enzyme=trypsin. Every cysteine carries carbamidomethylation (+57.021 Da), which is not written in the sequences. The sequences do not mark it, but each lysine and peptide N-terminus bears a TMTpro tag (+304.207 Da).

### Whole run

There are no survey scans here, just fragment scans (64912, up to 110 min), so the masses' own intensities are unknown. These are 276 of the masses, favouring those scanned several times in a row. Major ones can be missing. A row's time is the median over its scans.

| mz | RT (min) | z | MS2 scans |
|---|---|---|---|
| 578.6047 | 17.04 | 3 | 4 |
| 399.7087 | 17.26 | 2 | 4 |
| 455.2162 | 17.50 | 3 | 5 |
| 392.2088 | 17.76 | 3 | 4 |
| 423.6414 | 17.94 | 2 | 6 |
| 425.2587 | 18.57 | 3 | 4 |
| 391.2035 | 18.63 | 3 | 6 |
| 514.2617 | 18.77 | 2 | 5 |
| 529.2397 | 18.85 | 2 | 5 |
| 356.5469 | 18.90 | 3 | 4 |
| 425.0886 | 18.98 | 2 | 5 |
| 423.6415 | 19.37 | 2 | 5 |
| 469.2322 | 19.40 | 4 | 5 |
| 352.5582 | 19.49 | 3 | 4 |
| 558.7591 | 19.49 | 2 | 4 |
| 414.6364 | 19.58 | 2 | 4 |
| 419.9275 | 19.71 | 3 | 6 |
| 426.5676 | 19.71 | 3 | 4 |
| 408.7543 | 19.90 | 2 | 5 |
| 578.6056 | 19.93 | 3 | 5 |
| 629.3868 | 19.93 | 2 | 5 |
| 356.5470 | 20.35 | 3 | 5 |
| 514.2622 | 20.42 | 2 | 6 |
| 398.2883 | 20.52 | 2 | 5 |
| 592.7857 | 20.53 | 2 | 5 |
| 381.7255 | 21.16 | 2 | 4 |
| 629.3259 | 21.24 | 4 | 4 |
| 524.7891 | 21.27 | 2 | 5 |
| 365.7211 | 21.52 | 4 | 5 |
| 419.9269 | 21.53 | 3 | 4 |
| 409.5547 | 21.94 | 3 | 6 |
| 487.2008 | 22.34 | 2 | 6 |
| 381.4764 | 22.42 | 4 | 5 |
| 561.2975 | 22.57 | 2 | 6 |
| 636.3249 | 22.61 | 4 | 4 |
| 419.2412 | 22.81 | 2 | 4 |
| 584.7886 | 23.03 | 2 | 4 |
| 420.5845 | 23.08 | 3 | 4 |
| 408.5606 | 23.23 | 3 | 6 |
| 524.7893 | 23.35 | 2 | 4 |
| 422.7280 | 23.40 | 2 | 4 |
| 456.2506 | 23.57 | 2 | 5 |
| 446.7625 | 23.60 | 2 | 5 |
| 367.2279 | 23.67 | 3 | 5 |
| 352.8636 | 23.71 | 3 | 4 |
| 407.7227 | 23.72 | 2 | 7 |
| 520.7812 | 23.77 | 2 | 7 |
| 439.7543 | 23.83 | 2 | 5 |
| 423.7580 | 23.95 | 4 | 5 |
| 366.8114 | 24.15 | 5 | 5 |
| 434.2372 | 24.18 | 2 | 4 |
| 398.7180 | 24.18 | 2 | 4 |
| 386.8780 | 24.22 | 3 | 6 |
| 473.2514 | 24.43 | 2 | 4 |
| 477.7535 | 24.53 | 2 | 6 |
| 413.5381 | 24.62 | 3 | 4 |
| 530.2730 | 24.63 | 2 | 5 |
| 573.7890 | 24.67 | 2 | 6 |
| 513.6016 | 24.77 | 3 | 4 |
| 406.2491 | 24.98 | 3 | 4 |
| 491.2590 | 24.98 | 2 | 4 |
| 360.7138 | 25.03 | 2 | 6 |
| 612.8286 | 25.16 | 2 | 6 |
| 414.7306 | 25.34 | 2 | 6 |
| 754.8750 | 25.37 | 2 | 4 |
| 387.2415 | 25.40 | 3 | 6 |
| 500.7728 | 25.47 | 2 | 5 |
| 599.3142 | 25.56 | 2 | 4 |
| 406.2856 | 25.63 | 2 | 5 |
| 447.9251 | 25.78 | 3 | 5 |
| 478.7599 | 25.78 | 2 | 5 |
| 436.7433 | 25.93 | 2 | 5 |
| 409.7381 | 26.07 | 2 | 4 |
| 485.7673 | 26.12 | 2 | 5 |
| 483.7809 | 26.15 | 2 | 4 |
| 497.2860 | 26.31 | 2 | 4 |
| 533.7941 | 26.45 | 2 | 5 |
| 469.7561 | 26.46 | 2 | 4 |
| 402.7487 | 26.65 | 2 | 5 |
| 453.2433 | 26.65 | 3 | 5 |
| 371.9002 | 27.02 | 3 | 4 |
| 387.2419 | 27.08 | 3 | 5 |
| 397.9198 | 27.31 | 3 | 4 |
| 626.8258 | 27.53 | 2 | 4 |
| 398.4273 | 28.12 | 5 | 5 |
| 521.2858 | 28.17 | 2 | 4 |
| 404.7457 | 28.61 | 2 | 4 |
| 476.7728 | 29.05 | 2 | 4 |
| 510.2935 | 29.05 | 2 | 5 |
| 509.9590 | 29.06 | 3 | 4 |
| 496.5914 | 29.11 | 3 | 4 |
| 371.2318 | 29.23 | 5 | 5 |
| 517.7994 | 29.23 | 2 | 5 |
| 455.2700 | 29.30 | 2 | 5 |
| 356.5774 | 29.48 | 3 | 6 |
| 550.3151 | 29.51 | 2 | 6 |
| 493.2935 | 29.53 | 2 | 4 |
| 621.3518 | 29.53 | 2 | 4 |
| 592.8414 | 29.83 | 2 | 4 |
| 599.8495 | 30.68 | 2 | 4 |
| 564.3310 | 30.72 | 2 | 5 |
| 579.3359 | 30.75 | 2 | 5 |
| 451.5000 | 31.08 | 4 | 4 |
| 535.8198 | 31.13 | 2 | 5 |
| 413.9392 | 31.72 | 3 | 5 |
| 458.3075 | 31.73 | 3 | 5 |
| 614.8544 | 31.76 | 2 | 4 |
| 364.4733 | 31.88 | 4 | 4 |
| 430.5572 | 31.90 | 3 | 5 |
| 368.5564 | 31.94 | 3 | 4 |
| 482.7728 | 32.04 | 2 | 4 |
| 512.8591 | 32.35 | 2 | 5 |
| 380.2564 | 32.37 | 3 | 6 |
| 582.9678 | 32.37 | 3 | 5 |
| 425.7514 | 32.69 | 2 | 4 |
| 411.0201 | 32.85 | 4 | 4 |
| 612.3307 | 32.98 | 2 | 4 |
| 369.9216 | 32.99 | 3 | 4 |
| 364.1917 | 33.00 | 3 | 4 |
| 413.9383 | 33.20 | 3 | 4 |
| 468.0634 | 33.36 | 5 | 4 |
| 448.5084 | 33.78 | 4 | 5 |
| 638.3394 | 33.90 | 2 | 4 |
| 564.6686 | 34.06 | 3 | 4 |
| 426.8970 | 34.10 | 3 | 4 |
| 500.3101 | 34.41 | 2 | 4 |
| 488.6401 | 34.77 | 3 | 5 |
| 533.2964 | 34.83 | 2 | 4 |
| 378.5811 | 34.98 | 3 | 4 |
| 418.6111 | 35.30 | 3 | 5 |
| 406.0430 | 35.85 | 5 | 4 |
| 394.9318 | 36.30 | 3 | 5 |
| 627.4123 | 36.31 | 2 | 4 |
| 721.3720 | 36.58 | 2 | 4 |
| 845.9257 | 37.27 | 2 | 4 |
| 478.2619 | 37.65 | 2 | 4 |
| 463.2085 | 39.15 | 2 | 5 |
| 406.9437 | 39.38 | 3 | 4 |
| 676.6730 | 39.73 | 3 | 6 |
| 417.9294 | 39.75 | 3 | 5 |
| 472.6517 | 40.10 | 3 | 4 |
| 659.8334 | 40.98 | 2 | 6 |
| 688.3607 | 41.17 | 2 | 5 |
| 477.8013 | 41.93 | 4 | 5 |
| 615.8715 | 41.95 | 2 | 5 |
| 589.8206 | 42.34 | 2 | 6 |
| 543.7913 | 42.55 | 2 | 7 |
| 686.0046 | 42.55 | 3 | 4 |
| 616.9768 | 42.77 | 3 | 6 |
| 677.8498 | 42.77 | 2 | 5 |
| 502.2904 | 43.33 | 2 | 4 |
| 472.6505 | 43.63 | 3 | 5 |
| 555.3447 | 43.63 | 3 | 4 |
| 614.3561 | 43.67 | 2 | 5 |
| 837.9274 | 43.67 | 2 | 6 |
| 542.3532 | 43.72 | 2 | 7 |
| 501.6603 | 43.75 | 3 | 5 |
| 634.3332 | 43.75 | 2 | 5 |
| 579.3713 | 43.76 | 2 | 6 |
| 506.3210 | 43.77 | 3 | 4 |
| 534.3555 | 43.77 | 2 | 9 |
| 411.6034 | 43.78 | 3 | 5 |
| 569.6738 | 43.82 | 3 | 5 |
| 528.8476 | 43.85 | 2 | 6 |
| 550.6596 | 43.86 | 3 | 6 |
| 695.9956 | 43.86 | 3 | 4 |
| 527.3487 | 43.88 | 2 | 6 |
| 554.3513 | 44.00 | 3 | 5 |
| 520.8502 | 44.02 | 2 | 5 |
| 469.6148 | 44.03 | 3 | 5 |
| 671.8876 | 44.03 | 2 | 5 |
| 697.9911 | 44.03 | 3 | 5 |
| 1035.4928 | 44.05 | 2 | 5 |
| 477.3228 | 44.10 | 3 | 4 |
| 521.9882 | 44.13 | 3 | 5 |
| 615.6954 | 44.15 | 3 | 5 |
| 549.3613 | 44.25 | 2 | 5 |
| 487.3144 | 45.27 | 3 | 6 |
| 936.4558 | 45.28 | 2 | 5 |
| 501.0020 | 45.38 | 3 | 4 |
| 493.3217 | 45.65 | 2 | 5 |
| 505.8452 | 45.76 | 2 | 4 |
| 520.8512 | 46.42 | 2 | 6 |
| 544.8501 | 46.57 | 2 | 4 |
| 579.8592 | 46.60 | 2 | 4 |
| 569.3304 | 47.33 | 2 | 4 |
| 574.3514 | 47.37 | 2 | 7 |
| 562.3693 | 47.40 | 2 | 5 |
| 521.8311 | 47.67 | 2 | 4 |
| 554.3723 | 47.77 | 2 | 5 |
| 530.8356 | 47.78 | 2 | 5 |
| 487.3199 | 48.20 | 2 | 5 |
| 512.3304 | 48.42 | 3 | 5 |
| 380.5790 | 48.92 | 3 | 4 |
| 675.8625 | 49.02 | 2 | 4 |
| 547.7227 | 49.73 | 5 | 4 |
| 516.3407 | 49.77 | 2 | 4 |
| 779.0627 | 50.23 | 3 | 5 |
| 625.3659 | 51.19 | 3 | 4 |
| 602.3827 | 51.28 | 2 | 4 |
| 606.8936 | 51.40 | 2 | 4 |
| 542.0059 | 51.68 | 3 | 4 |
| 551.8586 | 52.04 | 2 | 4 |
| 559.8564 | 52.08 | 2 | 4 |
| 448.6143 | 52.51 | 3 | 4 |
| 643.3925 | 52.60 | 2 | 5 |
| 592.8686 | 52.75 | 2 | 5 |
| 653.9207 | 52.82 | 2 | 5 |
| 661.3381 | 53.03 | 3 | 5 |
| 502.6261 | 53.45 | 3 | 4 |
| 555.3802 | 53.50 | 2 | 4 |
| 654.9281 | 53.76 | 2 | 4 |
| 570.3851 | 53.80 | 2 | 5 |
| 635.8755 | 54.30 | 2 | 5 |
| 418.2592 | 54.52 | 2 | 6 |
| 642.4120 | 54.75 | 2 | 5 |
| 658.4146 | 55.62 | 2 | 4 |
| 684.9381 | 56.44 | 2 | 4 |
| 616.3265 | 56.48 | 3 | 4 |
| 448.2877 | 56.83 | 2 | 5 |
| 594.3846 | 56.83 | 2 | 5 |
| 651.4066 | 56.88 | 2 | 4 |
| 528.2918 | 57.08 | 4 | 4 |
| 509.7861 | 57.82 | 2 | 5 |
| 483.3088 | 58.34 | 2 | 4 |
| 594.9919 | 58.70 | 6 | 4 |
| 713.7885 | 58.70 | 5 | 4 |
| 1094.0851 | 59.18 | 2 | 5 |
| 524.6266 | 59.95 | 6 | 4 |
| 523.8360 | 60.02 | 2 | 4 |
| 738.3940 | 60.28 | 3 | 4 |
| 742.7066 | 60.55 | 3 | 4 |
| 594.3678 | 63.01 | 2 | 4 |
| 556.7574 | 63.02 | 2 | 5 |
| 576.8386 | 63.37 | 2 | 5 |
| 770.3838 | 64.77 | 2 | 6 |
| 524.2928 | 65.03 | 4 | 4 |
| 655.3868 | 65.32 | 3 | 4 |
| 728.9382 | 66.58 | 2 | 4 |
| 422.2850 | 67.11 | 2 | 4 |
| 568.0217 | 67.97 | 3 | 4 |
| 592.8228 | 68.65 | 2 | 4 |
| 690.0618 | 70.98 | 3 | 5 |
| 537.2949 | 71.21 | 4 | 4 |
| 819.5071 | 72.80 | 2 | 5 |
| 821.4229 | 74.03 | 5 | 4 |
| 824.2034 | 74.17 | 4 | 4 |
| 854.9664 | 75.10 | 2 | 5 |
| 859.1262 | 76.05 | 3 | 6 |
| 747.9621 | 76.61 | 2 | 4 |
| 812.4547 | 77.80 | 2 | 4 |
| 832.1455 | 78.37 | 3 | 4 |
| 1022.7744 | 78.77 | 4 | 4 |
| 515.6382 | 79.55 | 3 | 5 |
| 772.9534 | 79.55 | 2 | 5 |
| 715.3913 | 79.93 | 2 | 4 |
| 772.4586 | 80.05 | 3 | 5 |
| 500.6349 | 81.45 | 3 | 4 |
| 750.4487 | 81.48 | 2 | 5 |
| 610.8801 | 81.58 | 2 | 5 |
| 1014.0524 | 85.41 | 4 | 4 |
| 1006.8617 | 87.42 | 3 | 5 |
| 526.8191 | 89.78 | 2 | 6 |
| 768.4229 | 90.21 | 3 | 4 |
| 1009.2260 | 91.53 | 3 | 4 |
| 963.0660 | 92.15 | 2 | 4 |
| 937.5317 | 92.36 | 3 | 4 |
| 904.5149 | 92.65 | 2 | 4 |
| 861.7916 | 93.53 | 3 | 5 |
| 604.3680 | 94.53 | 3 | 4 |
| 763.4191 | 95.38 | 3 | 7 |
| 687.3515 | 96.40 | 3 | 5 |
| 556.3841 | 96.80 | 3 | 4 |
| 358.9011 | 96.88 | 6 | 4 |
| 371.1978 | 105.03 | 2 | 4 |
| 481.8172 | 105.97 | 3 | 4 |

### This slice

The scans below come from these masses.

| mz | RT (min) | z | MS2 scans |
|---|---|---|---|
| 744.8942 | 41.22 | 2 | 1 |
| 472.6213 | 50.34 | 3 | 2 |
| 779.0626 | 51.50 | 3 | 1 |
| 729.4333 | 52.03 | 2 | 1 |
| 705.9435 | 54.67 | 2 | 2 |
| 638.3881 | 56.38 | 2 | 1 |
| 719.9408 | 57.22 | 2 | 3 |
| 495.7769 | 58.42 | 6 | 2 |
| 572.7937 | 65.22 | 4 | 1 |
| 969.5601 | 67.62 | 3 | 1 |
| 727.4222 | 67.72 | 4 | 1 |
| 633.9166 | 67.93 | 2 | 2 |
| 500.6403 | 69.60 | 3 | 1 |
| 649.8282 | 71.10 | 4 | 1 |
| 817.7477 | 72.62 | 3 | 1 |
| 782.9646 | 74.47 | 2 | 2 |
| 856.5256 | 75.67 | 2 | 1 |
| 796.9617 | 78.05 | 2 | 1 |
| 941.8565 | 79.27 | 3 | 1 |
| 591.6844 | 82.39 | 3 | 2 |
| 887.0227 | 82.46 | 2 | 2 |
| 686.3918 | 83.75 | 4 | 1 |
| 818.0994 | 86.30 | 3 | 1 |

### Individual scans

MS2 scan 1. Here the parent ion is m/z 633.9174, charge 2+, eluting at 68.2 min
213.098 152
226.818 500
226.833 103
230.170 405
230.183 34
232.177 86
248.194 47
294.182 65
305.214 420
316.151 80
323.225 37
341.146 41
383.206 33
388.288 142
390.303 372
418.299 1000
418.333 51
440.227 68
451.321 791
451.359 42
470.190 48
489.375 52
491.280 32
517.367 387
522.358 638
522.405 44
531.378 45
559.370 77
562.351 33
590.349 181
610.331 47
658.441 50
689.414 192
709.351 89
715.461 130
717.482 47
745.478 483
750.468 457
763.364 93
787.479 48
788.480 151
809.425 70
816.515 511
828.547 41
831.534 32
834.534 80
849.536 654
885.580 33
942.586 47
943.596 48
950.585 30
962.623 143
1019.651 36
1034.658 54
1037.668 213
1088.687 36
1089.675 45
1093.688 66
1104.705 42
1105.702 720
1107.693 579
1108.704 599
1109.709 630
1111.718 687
Top candidate: unknown

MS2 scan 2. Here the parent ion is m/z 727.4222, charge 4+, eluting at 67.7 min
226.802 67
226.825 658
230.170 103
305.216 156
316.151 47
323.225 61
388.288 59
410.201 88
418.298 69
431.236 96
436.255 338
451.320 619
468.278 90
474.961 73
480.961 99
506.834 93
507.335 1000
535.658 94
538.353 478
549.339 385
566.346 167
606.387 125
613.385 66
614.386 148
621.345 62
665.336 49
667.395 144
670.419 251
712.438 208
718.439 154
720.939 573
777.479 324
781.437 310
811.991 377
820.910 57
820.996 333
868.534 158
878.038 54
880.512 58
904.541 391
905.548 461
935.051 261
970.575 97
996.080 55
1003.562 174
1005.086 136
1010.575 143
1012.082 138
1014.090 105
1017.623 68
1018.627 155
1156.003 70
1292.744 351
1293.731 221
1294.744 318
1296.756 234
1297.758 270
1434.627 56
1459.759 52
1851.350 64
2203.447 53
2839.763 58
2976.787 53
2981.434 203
Top candidate: YIKPTQTISIDASVNESK (99%)
Explained peaks:
b3(2+)	507.335
y1	451.320
b7(2+)	720.939
y2	538.353
b9-H2O(2+)	811.991
b9(2+)	820.996
b8(2+)	777.479
y4	781.437
b11(2+)	935.051
b6(2+)	670.419
b10-H2O(2+)	868.534
intact tag	305.216
y3	667.395
b13-H2O(2+)	1005.086
b5(2+)	606.387
b13(2+)	1014.090
b12(2+)	970.575
b1	468.278
y5	880.512
int SID	316.151

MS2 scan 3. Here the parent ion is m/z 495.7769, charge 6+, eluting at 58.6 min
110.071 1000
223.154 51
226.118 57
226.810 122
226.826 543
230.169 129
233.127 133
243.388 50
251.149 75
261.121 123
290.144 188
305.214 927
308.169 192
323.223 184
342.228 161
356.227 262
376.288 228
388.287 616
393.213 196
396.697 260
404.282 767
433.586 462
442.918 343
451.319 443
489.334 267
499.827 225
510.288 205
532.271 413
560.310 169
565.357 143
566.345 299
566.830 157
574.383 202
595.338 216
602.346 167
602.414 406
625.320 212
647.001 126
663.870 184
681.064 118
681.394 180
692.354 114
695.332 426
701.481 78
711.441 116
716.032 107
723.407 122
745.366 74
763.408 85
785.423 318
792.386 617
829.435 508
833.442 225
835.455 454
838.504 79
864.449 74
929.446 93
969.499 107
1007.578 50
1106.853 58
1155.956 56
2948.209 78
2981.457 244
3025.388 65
Top candidate: VIGHLAHGNLEYKHPYLEDR (99%)
Explained peaks:
imm H	110.071
intact tag	305.214
b1	404.282
y6	792.386
y5	695.332
y4	532.271
b4(2+)	356.227
y6(2+)	396.697
a1	376.288
b3	574.383
int IGH	308.169
y2	290.144
b13(3+) iso1	681.394
b9(2+)	602.346
b11(2+)	723.407
b13(3+)	681.064
b4	711.441
y14(3+)	692.354
y15(3+)	716.032
y13(2+)	969.499
y7	929.446

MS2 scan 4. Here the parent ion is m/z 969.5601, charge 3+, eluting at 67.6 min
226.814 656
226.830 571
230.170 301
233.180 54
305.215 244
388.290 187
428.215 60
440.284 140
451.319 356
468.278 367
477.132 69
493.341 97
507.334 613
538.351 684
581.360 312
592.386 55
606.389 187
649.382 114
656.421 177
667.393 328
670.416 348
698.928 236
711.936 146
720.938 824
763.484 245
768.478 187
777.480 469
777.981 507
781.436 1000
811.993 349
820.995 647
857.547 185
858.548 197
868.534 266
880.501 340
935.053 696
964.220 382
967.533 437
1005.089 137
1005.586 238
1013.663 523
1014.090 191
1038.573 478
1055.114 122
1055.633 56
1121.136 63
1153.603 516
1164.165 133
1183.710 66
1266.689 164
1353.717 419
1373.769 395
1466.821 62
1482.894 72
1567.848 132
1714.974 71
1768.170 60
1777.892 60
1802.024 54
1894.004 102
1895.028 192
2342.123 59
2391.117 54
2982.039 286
Same neutral mass as scan 2, at another charge and at about the same time. Recurring here: that scan's b9(2+), b11(2+), b13(2+), y1, y2, y3, y4 and y5.
Top candidate: YIKPTQTISIDASVNESK (99%)
Explained peaks:
y4	781.436
b7(2+)	720.938
b11(2+)	935.053
y2	538.351
b9(2+)	820.995
b3(2+)	507.334
b3	1013.663
y8	1153.603
b8(2+) iso1	777.981
y7	1038.573
b8(2+)	777.480
y6	967.533
y10	1353.717
b1	468.278
y1	451.319
b9-H2O(2+)	811.993
b6(2+)	670.416
y5	880.501
y3	667.393
b2	581.360
b10-H2O(2+)	868.534
intact tag	305.215
b13-H2O(2+) iso1	1005.586
b13(2+)	1014.090
b5(2+)	606.389
b8-H2O(2+)	768.478
y9	1266.689
b7-H2O(2+)	711.936
a1	440.284
b13-H2O(2+)	1005.089
y12	1567.848
b14-NH3(2+)	1055.114
y3-H2O	649.382
y15	1894.004
int PTQT	428.215

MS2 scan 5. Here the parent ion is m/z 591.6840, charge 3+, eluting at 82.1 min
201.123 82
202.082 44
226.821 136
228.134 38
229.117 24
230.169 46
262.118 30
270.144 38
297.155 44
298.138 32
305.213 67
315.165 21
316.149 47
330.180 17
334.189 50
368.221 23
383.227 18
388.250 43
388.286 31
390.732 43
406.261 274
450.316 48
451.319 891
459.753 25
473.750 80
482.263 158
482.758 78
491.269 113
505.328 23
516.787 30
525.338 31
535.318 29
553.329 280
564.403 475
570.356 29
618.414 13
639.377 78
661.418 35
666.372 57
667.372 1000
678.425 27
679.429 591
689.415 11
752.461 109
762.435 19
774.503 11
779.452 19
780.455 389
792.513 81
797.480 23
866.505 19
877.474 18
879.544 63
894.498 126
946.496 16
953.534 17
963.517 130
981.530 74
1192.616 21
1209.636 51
Top candidate: TFNLNSLDIK (99%)
Explained peaks:
b3	667.372
y1	451.319
y3	679.429
y2	564.403
b4	780.455
b2	553.329
b1	406.261
b6-H2O	963.517
b5	894.498
a4	752.461
int SL	201.123
y4	792.513
a3	639.377
b6	981.530
intact tag	305.213
y5	879.544
b8	1209.636
int SLD	316.149
int NS	202.082
int LNS-H2O	297.155
y4-NH3(2+)	388.250
int NL	228.134
y3-H2O	661.418
int SLD-H2O	298.138
a2	525.338
int FN	262.118
b2-H2O	535.318
int LD	229.117
int LNS	315.165
b8-NH3	1192.616
a5	866.505
b5-NH3	877.474
a6	953.534
y4-H2O	774.503

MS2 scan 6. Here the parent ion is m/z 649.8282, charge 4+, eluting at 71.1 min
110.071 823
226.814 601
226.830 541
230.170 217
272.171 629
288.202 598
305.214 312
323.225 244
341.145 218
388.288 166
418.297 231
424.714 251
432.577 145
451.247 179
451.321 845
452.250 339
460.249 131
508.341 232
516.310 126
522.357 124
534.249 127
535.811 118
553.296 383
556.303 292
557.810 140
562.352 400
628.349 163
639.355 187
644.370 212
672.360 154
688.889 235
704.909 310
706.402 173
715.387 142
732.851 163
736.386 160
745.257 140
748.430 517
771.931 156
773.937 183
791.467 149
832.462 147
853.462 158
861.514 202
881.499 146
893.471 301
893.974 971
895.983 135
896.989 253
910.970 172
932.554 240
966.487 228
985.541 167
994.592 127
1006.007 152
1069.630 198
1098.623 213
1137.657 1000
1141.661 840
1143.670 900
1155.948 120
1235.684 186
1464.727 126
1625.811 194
Top candidate: TVGWIAHWSEMHSDGM(+15.99)K (50%); or TVGWIAHWSEM(+15.99)HSDGMK (45%)
Explained peaks (top candidate):
y1	451.321
imm H	110.071
b4	748.430
b3	562.352
intact tag	305.214
b6	932.554
b5	861.514
y4-CH4SO	706.402
b8(2+)	628.349
b10(2+)	736.386

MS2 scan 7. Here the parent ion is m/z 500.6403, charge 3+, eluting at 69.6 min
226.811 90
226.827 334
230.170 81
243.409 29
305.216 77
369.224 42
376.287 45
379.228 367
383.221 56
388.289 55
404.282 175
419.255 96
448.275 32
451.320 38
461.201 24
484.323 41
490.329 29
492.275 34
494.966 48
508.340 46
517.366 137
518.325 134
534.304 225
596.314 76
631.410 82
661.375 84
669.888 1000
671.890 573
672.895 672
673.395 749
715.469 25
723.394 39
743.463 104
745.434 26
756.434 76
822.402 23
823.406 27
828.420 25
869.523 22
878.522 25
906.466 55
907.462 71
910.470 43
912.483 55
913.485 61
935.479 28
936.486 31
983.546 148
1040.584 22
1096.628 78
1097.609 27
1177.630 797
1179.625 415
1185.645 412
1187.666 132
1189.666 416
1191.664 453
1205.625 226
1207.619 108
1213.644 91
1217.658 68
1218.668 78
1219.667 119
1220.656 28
Top candidate: unassigned

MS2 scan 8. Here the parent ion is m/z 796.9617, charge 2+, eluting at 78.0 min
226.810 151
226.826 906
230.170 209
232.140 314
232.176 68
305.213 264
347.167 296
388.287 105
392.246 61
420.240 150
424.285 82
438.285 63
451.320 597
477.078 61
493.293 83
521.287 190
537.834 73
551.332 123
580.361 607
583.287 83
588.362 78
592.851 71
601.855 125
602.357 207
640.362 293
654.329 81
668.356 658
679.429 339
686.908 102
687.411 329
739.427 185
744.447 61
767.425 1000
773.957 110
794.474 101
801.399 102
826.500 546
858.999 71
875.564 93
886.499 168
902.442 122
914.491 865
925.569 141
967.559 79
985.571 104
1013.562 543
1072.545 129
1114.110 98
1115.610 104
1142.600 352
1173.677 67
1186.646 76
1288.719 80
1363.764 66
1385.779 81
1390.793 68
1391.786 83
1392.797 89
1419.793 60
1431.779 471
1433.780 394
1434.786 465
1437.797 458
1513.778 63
Top candidate: S(+27.99)TFVFVEK (90%)
Explained peaks:
b4	767.425
b5	914.491
b3	668.356
y2	580.361
y1	451.320
y4	826.500
b6	1013.562
b7	1142.600
y3	679.429
a3	640.362
intact tag	305.213
b2	521.287
a4	739.427
a5	886.499
b1	420.240
y5	925.569
a6	985.571
a2	493.293
y7	1173.677
a1	392.246

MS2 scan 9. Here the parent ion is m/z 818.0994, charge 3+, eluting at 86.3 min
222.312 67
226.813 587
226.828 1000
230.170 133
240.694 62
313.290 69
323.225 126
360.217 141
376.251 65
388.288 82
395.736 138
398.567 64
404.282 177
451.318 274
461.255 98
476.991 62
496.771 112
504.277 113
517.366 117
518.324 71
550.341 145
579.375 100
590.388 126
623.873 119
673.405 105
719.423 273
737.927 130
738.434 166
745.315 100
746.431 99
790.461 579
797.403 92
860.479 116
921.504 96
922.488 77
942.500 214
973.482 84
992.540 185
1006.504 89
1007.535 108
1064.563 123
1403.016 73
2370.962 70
Top candidate: ATLEAMALQNVDILNTM(+15.99)QR (90%)
Explained peaks:
b5	790.461
b4	719.423
y8-CH4SO	942.500
b7	992.540
b3	590.388
b6	921.504
y8	1006.504
b1	376.251

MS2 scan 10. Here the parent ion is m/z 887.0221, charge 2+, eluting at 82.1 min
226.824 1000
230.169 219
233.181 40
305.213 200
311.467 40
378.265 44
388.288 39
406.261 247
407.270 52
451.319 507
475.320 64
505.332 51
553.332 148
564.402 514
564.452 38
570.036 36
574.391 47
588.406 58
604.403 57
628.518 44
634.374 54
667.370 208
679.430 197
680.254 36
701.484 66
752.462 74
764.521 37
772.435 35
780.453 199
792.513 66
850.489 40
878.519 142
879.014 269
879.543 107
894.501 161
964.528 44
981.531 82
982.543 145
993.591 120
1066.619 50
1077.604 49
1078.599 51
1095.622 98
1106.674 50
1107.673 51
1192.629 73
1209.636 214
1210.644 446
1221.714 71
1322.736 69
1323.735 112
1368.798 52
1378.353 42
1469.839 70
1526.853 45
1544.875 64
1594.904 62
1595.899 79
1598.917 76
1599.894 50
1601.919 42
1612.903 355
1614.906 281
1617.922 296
Same neutral mass as scan 5, at another charge and at about the same time. Recurring here: scan 5's b5, b6, b8, y1, y2, y3, y4 and y5.
Top candidate: TFNLNSLDIK (99%)
Explained peaks:
y2	564.402
y1	451.319
parent-NH3(2+) iso1	879.014
b1	406.261
b8	1209.636
b3	667.370
intact tag	305.213
b4	780.453
y3	679.430
b5	894.501
b2	553.332
parent-NH3(2+)	878.519
y6	993.591
y5	879.543
b6	981.531
a4	752.462
b8-NH3	1192.629
b9	1322.736
y4	792.513
y7 iso1	1107.673
b7-NH3 iso1	1078.599
y7	1106.674
b7-NH3	1077.604
a1	378.265

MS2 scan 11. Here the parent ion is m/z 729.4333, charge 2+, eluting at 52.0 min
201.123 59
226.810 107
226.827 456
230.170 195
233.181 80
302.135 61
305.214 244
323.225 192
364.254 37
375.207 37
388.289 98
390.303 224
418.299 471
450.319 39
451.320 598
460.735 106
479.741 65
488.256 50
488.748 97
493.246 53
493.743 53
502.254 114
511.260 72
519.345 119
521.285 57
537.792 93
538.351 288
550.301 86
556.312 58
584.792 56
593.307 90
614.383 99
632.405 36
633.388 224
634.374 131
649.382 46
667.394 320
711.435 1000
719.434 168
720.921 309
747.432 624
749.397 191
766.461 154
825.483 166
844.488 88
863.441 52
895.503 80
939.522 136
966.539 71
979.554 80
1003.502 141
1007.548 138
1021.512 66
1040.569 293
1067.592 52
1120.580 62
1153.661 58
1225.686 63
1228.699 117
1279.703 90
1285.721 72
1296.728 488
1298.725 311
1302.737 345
Top candidate: LTNNPYK (99%)
Explained peaks:
y3	711.435
b4	747.432
y1	451.320
b1	418.299
parent-NH3(2+)	720.921
y6	1040.569
intact tag	305.214
b3	633.388
a1	390.303
a4	719.434
y4	825.483
b6	1007.548
y5	939.522
b2	519.345
y2	614.383
b5	844.488
a6	979.554
Likely co-fragmented peptide: SELDNGTVTAEVESK/3 at m/z 729.72, with b2 521.285, y2 538.351, b3 634.374, y3 667.394, b4 749.397, y4 766.461, b5 863.441, y5 895.503, y6 966.539, b7 1021.512, y7 1067.592, b8 1120.580

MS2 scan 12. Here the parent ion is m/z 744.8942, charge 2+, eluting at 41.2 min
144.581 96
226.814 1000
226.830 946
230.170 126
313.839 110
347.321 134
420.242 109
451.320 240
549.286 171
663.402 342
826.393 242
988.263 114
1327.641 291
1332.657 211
Top candidate: DEYNPDK (95%)
Explained peaks:
y3	663.402
b4	826.393
y1	451.320
b2	549.286
b1	420.242

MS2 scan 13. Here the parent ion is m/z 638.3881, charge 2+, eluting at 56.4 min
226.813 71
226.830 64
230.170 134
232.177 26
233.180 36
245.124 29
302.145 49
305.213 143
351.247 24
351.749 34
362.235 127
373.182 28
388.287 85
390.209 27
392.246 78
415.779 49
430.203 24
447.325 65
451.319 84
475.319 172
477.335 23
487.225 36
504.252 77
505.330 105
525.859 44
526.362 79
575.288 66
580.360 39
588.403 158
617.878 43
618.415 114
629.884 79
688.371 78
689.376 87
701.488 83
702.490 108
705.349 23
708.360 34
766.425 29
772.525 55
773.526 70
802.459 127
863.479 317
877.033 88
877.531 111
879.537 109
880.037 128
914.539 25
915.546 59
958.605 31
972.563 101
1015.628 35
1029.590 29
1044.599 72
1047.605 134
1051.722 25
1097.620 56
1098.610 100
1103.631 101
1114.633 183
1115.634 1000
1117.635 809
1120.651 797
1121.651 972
Top candidate: GIILAGGAGSR (90%)
Explained peaks:
b2	475.319
b3	588.403
intact tag	305.213
b1	362.235
b4	701.488
y8	688.371
y6	504.252
y7	575.288
a2	447.325
b5	772.525
y3-NH3	302.145
y6-NH3	487.225
y2-NH3	245.124
y4-NH3	373.182
y4	390.209
y10	914.539
y5-NH3	430.203

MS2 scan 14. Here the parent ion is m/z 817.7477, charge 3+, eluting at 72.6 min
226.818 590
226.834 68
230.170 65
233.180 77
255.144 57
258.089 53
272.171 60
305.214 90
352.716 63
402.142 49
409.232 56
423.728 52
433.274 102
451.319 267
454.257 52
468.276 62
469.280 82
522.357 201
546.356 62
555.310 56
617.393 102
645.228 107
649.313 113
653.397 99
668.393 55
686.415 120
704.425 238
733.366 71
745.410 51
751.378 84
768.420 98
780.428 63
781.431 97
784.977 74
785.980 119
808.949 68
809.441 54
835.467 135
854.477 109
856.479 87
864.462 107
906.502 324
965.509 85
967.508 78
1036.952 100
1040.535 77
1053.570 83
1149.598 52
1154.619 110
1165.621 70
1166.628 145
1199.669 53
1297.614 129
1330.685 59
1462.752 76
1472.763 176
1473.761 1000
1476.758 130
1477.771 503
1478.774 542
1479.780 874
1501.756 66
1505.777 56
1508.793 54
Top candidate: QLASMAFTPCGSQDMAK (99%)
Explained peaks:
b6	906.502
y1	451.319
b4	704.425
y2	522.357
b5	835.467
y9	1297.614
b4-H2O	686.415
y9(2+)	649.313
b8	1154.619
int PCGSQD	645.228
b3	617.393
b1	433.274
y3	653.397
y4	768.420
intact tag	305.214
y6-H2O	965.509
b7	1053.570
y7	1040.535
b2	546.356
int PCGS	402.142

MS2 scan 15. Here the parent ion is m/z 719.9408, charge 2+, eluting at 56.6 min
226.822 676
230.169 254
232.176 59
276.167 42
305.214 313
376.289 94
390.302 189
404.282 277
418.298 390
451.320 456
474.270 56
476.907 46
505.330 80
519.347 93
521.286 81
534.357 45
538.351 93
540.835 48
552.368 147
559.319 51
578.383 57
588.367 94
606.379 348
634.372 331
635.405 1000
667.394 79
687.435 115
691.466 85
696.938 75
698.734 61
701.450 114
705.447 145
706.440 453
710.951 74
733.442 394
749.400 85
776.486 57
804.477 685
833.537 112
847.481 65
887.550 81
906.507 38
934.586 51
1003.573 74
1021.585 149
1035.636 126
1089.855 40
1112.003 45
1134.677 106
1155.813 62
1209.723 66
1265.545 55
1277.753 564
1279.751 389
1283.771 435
Top candidate: ITS(+27.99)VAPSK (55%)
Explained peaks:
y3	635.405
b5	804.477
y1	451.320
y4	706.440
b4	733.442
b1	418.298
a3	606.379
b3	634.372
intact tag	305.214
a1	390.302
y7	1021.585
a4	705.447
b2	519.347
y2	538.351
y7-H2O	1003.573
a5	776.486

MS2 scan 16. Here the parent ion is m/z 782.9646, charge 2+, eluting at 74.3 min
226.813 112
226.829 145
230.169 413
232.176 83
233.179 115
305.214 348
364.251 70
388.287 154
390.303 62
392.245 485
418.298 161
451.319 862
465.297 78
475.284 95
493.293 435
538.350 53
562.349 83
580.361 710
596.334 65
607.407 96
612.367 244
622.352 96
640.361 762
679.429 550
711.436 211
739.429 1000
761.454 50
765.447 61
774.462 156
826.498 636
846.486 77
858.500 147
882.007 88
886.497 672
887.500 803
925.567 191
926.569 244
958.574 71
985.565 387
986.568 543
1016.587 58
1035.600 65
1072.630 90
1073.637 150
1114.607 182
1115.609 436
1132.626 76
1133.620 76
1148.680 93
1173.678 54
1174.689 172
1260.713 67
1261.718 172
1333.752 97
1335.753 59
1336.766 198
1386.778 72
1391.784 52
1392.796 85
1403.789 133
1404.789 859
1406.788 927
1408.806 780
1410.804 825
Relative to scan 8, this peptide measures about 27.99 Da lighter. Recurring here: scan 8's y1, y2, y3, y4, y5 and y7. Shifted by that mass: that scan's b1 to 392.245, b2 to 493.293, b3 to 640.361, b4 to 739.429, b5 to 886.497.
Top candidate: STFVFVEK (99%)
Explained peaks:
b4	739.429
y1	451.319
b3	640.361
y2	580.361
b5	886.497
y4	826.498
y3	679.429
b1	392.245
b2	493.293
b6	985.565
intact tag	305.214
a3	612.367
a4	711.436
y5	925.567
b7	1114.607
a5	858.500
b3-H2O	622.352
b2-H2O	475.284
y6	1072.630
y2-H2O	562.349
a2	465.297
a1	364.251
y7	1173.678

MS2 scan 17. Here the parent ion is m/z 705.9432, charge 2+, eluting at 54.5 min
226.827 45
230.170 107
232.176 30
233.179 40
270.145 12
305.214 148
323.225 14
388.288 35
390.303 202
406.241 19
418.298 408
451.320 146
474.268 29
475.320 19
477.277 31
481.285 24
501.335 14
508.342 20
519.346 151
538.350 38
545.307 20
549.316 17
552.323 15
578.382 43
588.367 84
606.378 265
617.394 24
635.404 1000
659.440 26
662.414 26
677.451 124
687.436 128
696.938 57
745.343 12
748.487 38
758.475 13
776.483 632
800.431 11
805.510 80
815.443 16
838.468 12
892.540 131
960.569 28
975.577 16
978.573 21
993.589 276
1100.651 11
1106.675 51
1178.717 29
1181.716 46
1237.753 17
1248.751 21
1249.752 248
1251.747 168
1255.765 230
Top candidate: ITSVAPSK (95%)
Explained peaks:
y3	635.404
b5	776.483
b1	418.298
y7	993.589
b3	606.378
a1	390.303
b2	519.346
intact tag	305.214
y1	451.320
y6	892.540
b4-H2O	687.436
b3-H2O	588.367
y5	805.510
parent-H2O(2+)	696.938
a3	578.382
y2	538.350
a5	748.487
b7	960.569
y3-H2O	617.394
y7-H2O	975.577
b2-H2O	501.335
b5-H2O	758.475

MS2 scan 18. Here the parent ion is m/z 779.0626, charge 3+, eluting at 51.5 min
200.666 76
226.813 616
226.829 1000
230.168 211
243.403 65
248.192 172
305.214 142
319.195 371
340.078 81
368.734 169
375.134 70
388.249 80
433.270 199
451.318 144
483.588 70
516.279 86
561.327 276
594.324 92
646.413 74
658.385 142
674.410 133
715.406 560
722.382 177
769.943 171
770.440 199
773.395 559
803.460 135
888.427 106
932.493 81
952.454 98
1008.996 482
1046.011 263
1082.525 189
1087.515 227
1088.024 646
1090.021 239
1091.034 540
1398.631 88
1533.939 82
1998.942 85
Top candidate: not identified

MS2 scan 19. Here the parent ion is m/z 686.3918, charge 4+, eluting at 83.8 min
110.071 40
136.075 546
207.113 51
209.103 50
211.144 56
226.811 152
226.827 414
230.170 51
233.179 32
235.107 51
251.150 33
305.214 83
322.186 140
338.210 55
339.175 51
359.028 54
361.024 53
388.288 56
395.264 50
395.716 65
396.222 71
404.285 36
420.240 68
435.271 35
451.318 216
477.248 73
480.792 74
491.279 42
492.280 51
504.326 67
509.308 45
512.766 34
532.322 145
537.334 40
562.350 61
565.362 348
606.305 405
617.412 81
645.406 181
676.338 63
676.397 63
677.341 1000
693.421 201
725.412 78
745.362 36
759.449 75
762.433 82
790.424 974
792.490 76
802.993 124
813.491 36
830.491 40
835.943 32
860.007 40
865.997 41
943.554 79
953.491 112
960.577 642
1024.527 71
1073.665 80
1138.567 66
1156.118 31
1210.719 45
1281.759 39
Top candidate: DADAIYANPLLAHLPAVQNK (99%)
Explained peaks:
b4	677.341
b5	790.424
y6	960.577
imm Y	136.075
b3	606.305
y2	565.362
y1	451.318
y3	693.421
int PLLAHL	645.406
int PLLAH	532.322
int LAH	322.186
y12(2+)	802.993
b6	953.491
intact tag	305.214
a5	762.433
y7	1073.665
y6-NH3	943.554
y4	792.490
y6(2+)	480.792
b7	1024.527
int ANPL	396.222
b1	420.240
b8	1138.567
y3-NH3	676.397
int PL	211.144
int YA-CO	207.113
int YA	235.107
int PLLA	395.264
int AH	209.103
y8	1210.719
b2	491.279
imm H	110.071
y7(2+)	537.334
y13(2+)	860.007
y9	1281.759
int LLAH	435.271
int HL	251.150

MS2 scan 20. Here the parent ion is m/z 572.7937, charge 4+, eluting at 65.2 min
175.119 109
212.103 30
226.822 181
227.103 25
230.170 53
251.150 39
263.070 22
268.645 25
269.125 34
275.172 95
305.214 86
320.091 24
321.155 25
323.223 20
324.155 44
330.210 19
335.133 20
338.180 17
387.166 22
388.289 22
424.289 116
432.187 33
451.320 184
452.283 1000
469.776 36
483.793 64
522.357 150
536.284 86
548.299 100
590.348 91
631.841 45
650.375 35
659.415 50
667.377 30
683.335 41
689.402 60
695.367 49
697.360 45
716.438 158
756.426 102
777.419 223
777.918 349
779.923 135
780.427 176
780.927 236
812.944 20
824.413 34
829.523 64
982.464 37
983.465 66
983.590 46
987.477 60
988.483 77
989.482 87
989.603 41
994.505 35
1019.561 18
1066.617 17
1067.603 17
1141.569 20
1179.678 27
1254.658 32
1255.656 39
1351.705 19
Top candidate: no peptide assigned

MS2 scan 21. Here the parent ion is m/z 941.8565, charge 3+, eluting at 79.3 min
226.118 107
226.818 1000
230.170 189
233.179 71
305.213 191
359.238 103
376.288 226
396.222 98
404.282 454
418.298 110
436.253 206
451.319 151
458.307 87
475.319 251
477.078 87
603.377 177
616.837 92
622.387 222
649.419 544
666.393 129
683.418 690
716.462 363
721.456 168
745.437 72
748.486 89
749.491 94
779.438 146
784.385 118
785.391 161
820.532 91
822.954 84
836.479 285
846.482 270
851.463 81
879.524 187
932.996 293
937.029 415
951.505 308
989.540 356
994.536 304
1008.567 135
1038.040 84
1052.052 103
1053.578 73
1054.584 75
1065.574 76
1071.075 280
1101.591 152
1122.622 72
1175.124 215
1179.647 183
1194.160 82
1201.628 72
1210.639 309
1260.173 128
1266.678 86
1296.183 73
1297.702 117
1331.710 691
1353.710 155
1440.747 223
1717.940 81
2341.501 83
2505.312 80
Top candidate: VAFVDDKSSSGYLYPQVALR (99%)
Explained peaks:
y6	683.418
b1	404.282
y14(2+)	937.029
b13(2+)	989.540
y19(2+)	1210.639
b6	951.505
y15(2+)	994.536
b12(2+)	932.996
b5	836.479
b14(2+)	1071.075
y7	846.482
b2	475.319
a1	376.288
y13	1440.747
b3	622.387
y18(2+)	1175.124
intact tag	305.213
y10	1179.647
b4	721.456
y12	1353.710
y17(2+)	1101.591
b9(2+)	779.438
y6-NH3	666.393
b18-NH3(2+)	1260.173
int PQ	226.118
y16(2+)	1052.052
y3	359.238
int PQVA	396.222
y4	458.307
y11	1266.678
b10(2+)	822.954
b11(2+)	851.463
y19-H2O(2+)	1201.628
y9	1122.622

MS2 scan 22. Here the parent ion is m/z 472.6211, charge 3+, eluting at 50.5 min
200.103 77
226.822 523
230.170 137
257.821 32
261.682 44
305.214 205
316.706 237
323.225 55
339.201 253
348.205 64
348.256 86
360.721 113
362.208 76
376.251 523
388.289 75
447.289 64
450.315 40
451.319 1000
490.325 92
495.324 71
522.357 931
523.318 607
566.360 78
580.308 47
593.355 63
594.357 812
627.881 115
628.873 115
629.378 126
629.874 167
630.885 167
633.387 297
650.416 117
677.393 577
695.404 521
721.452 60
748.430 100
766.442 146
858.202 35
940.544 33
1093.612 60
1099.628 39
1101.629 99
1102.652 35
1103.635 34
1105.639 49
Top candidate: AFATAQAK (99%)
Explained peaks:
y1	451.319
y2	522.357
b3	594.357
b2	523.318
b4-H2O	677.393
b1	376.251
b4	695.404
y3-NH3	633.387
intact tag	305.214
b5	766.442
y3	650.416
b5-H2O	748.430
a1	348.256
a3	566.360
int AQ	200.103
a2	495.324
y4	721.452
y2(2+)	261.682

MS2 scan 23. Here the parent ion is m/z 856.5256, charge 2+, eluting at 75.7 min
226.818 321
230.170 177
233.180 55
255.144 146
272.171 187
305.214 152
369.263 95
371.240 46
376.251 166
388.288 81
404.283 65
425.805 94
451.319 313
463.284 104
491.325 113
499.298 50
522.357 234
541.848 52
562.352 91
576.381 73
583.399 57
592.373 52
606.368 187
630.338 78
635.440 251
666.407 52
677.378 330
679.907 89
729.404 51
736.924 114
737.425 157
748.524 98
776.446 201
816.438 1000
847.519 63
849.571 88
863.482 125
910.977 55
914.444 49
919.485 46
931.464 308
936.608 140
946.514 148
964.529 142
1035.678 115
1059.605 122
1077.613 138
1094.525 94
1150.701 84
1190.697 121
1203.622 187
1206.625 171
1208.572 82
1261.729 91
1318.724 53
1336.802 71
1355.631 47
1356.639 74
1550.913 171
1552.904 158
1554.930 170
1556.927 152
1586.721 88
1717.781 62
Top candidate: ASVDVSTILAK (99%)
Explained peaks:
b4	677.378
y1	451.319
y3	635.440
y2	522.357
b5	776.446
b1	376.251
intact tag	305.214
b7-H2O	946.514
b7	964.529
y6	936.608
b8	1077.613
b6	863.482
b8-H2O	1059.605
b9	1190.697
y7	1035.678
b2	463.284
y4	748.524
b3	562.352
b10	1261.729
y5	849.571
y8	1150.701
y10	1336.802
parent-H2O(2+)	847.519

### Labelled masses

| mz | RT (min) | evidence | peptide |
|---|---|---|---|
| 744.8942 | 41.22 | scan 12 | DEYNPDK |
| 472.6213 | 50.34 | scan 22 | AFATAQAK |
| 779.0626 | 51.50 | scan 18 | no label |
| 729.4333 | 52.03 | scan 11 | LTNNPYK |
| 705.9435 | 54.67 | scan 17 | ITSVAPSK |
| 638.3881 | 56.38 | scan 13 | GIILAGGAGSR |
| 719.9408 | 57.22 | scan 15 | ITS(+27.99)VAPSK (uncertain) |
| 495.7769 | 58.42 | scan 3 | VIGHLAHGNLEYKHPYLEDR |
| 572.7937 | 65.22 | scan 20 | no label |
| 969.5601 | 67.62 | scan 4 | YIKPTQTISIDASVNESK |
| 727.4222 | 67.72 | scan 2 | YIKPTQTISIDASVNESK |
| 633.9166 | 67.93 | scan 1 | no label |
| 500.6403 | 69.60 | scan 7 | no label |
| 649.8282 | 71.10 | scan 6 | TVGWIAHWSEMHSDGM(+15.99)K (site uncertain) |
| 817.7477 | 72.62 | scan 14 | QLASMAFTPCGSQDMAK |
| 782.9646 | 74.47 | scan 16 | STFVFVEK |
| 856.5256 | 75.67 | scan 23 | ASVDVSTILAK |
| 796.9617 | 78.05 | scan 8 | S(+27.99)TFVFVEK |
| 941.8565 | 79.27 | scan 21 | VAFVDDKSSSGYLYPQVALR |
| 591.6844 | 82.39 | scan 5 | TFNLNSLDIK |
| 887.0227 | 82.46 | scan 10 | TFNLNSLDIK |
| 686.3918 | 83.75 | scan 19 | DADAIYANPLLAHLPAVQNK |
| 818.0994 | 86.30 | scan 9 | ATLEAMALQNVDILNTM(+15.99)QR |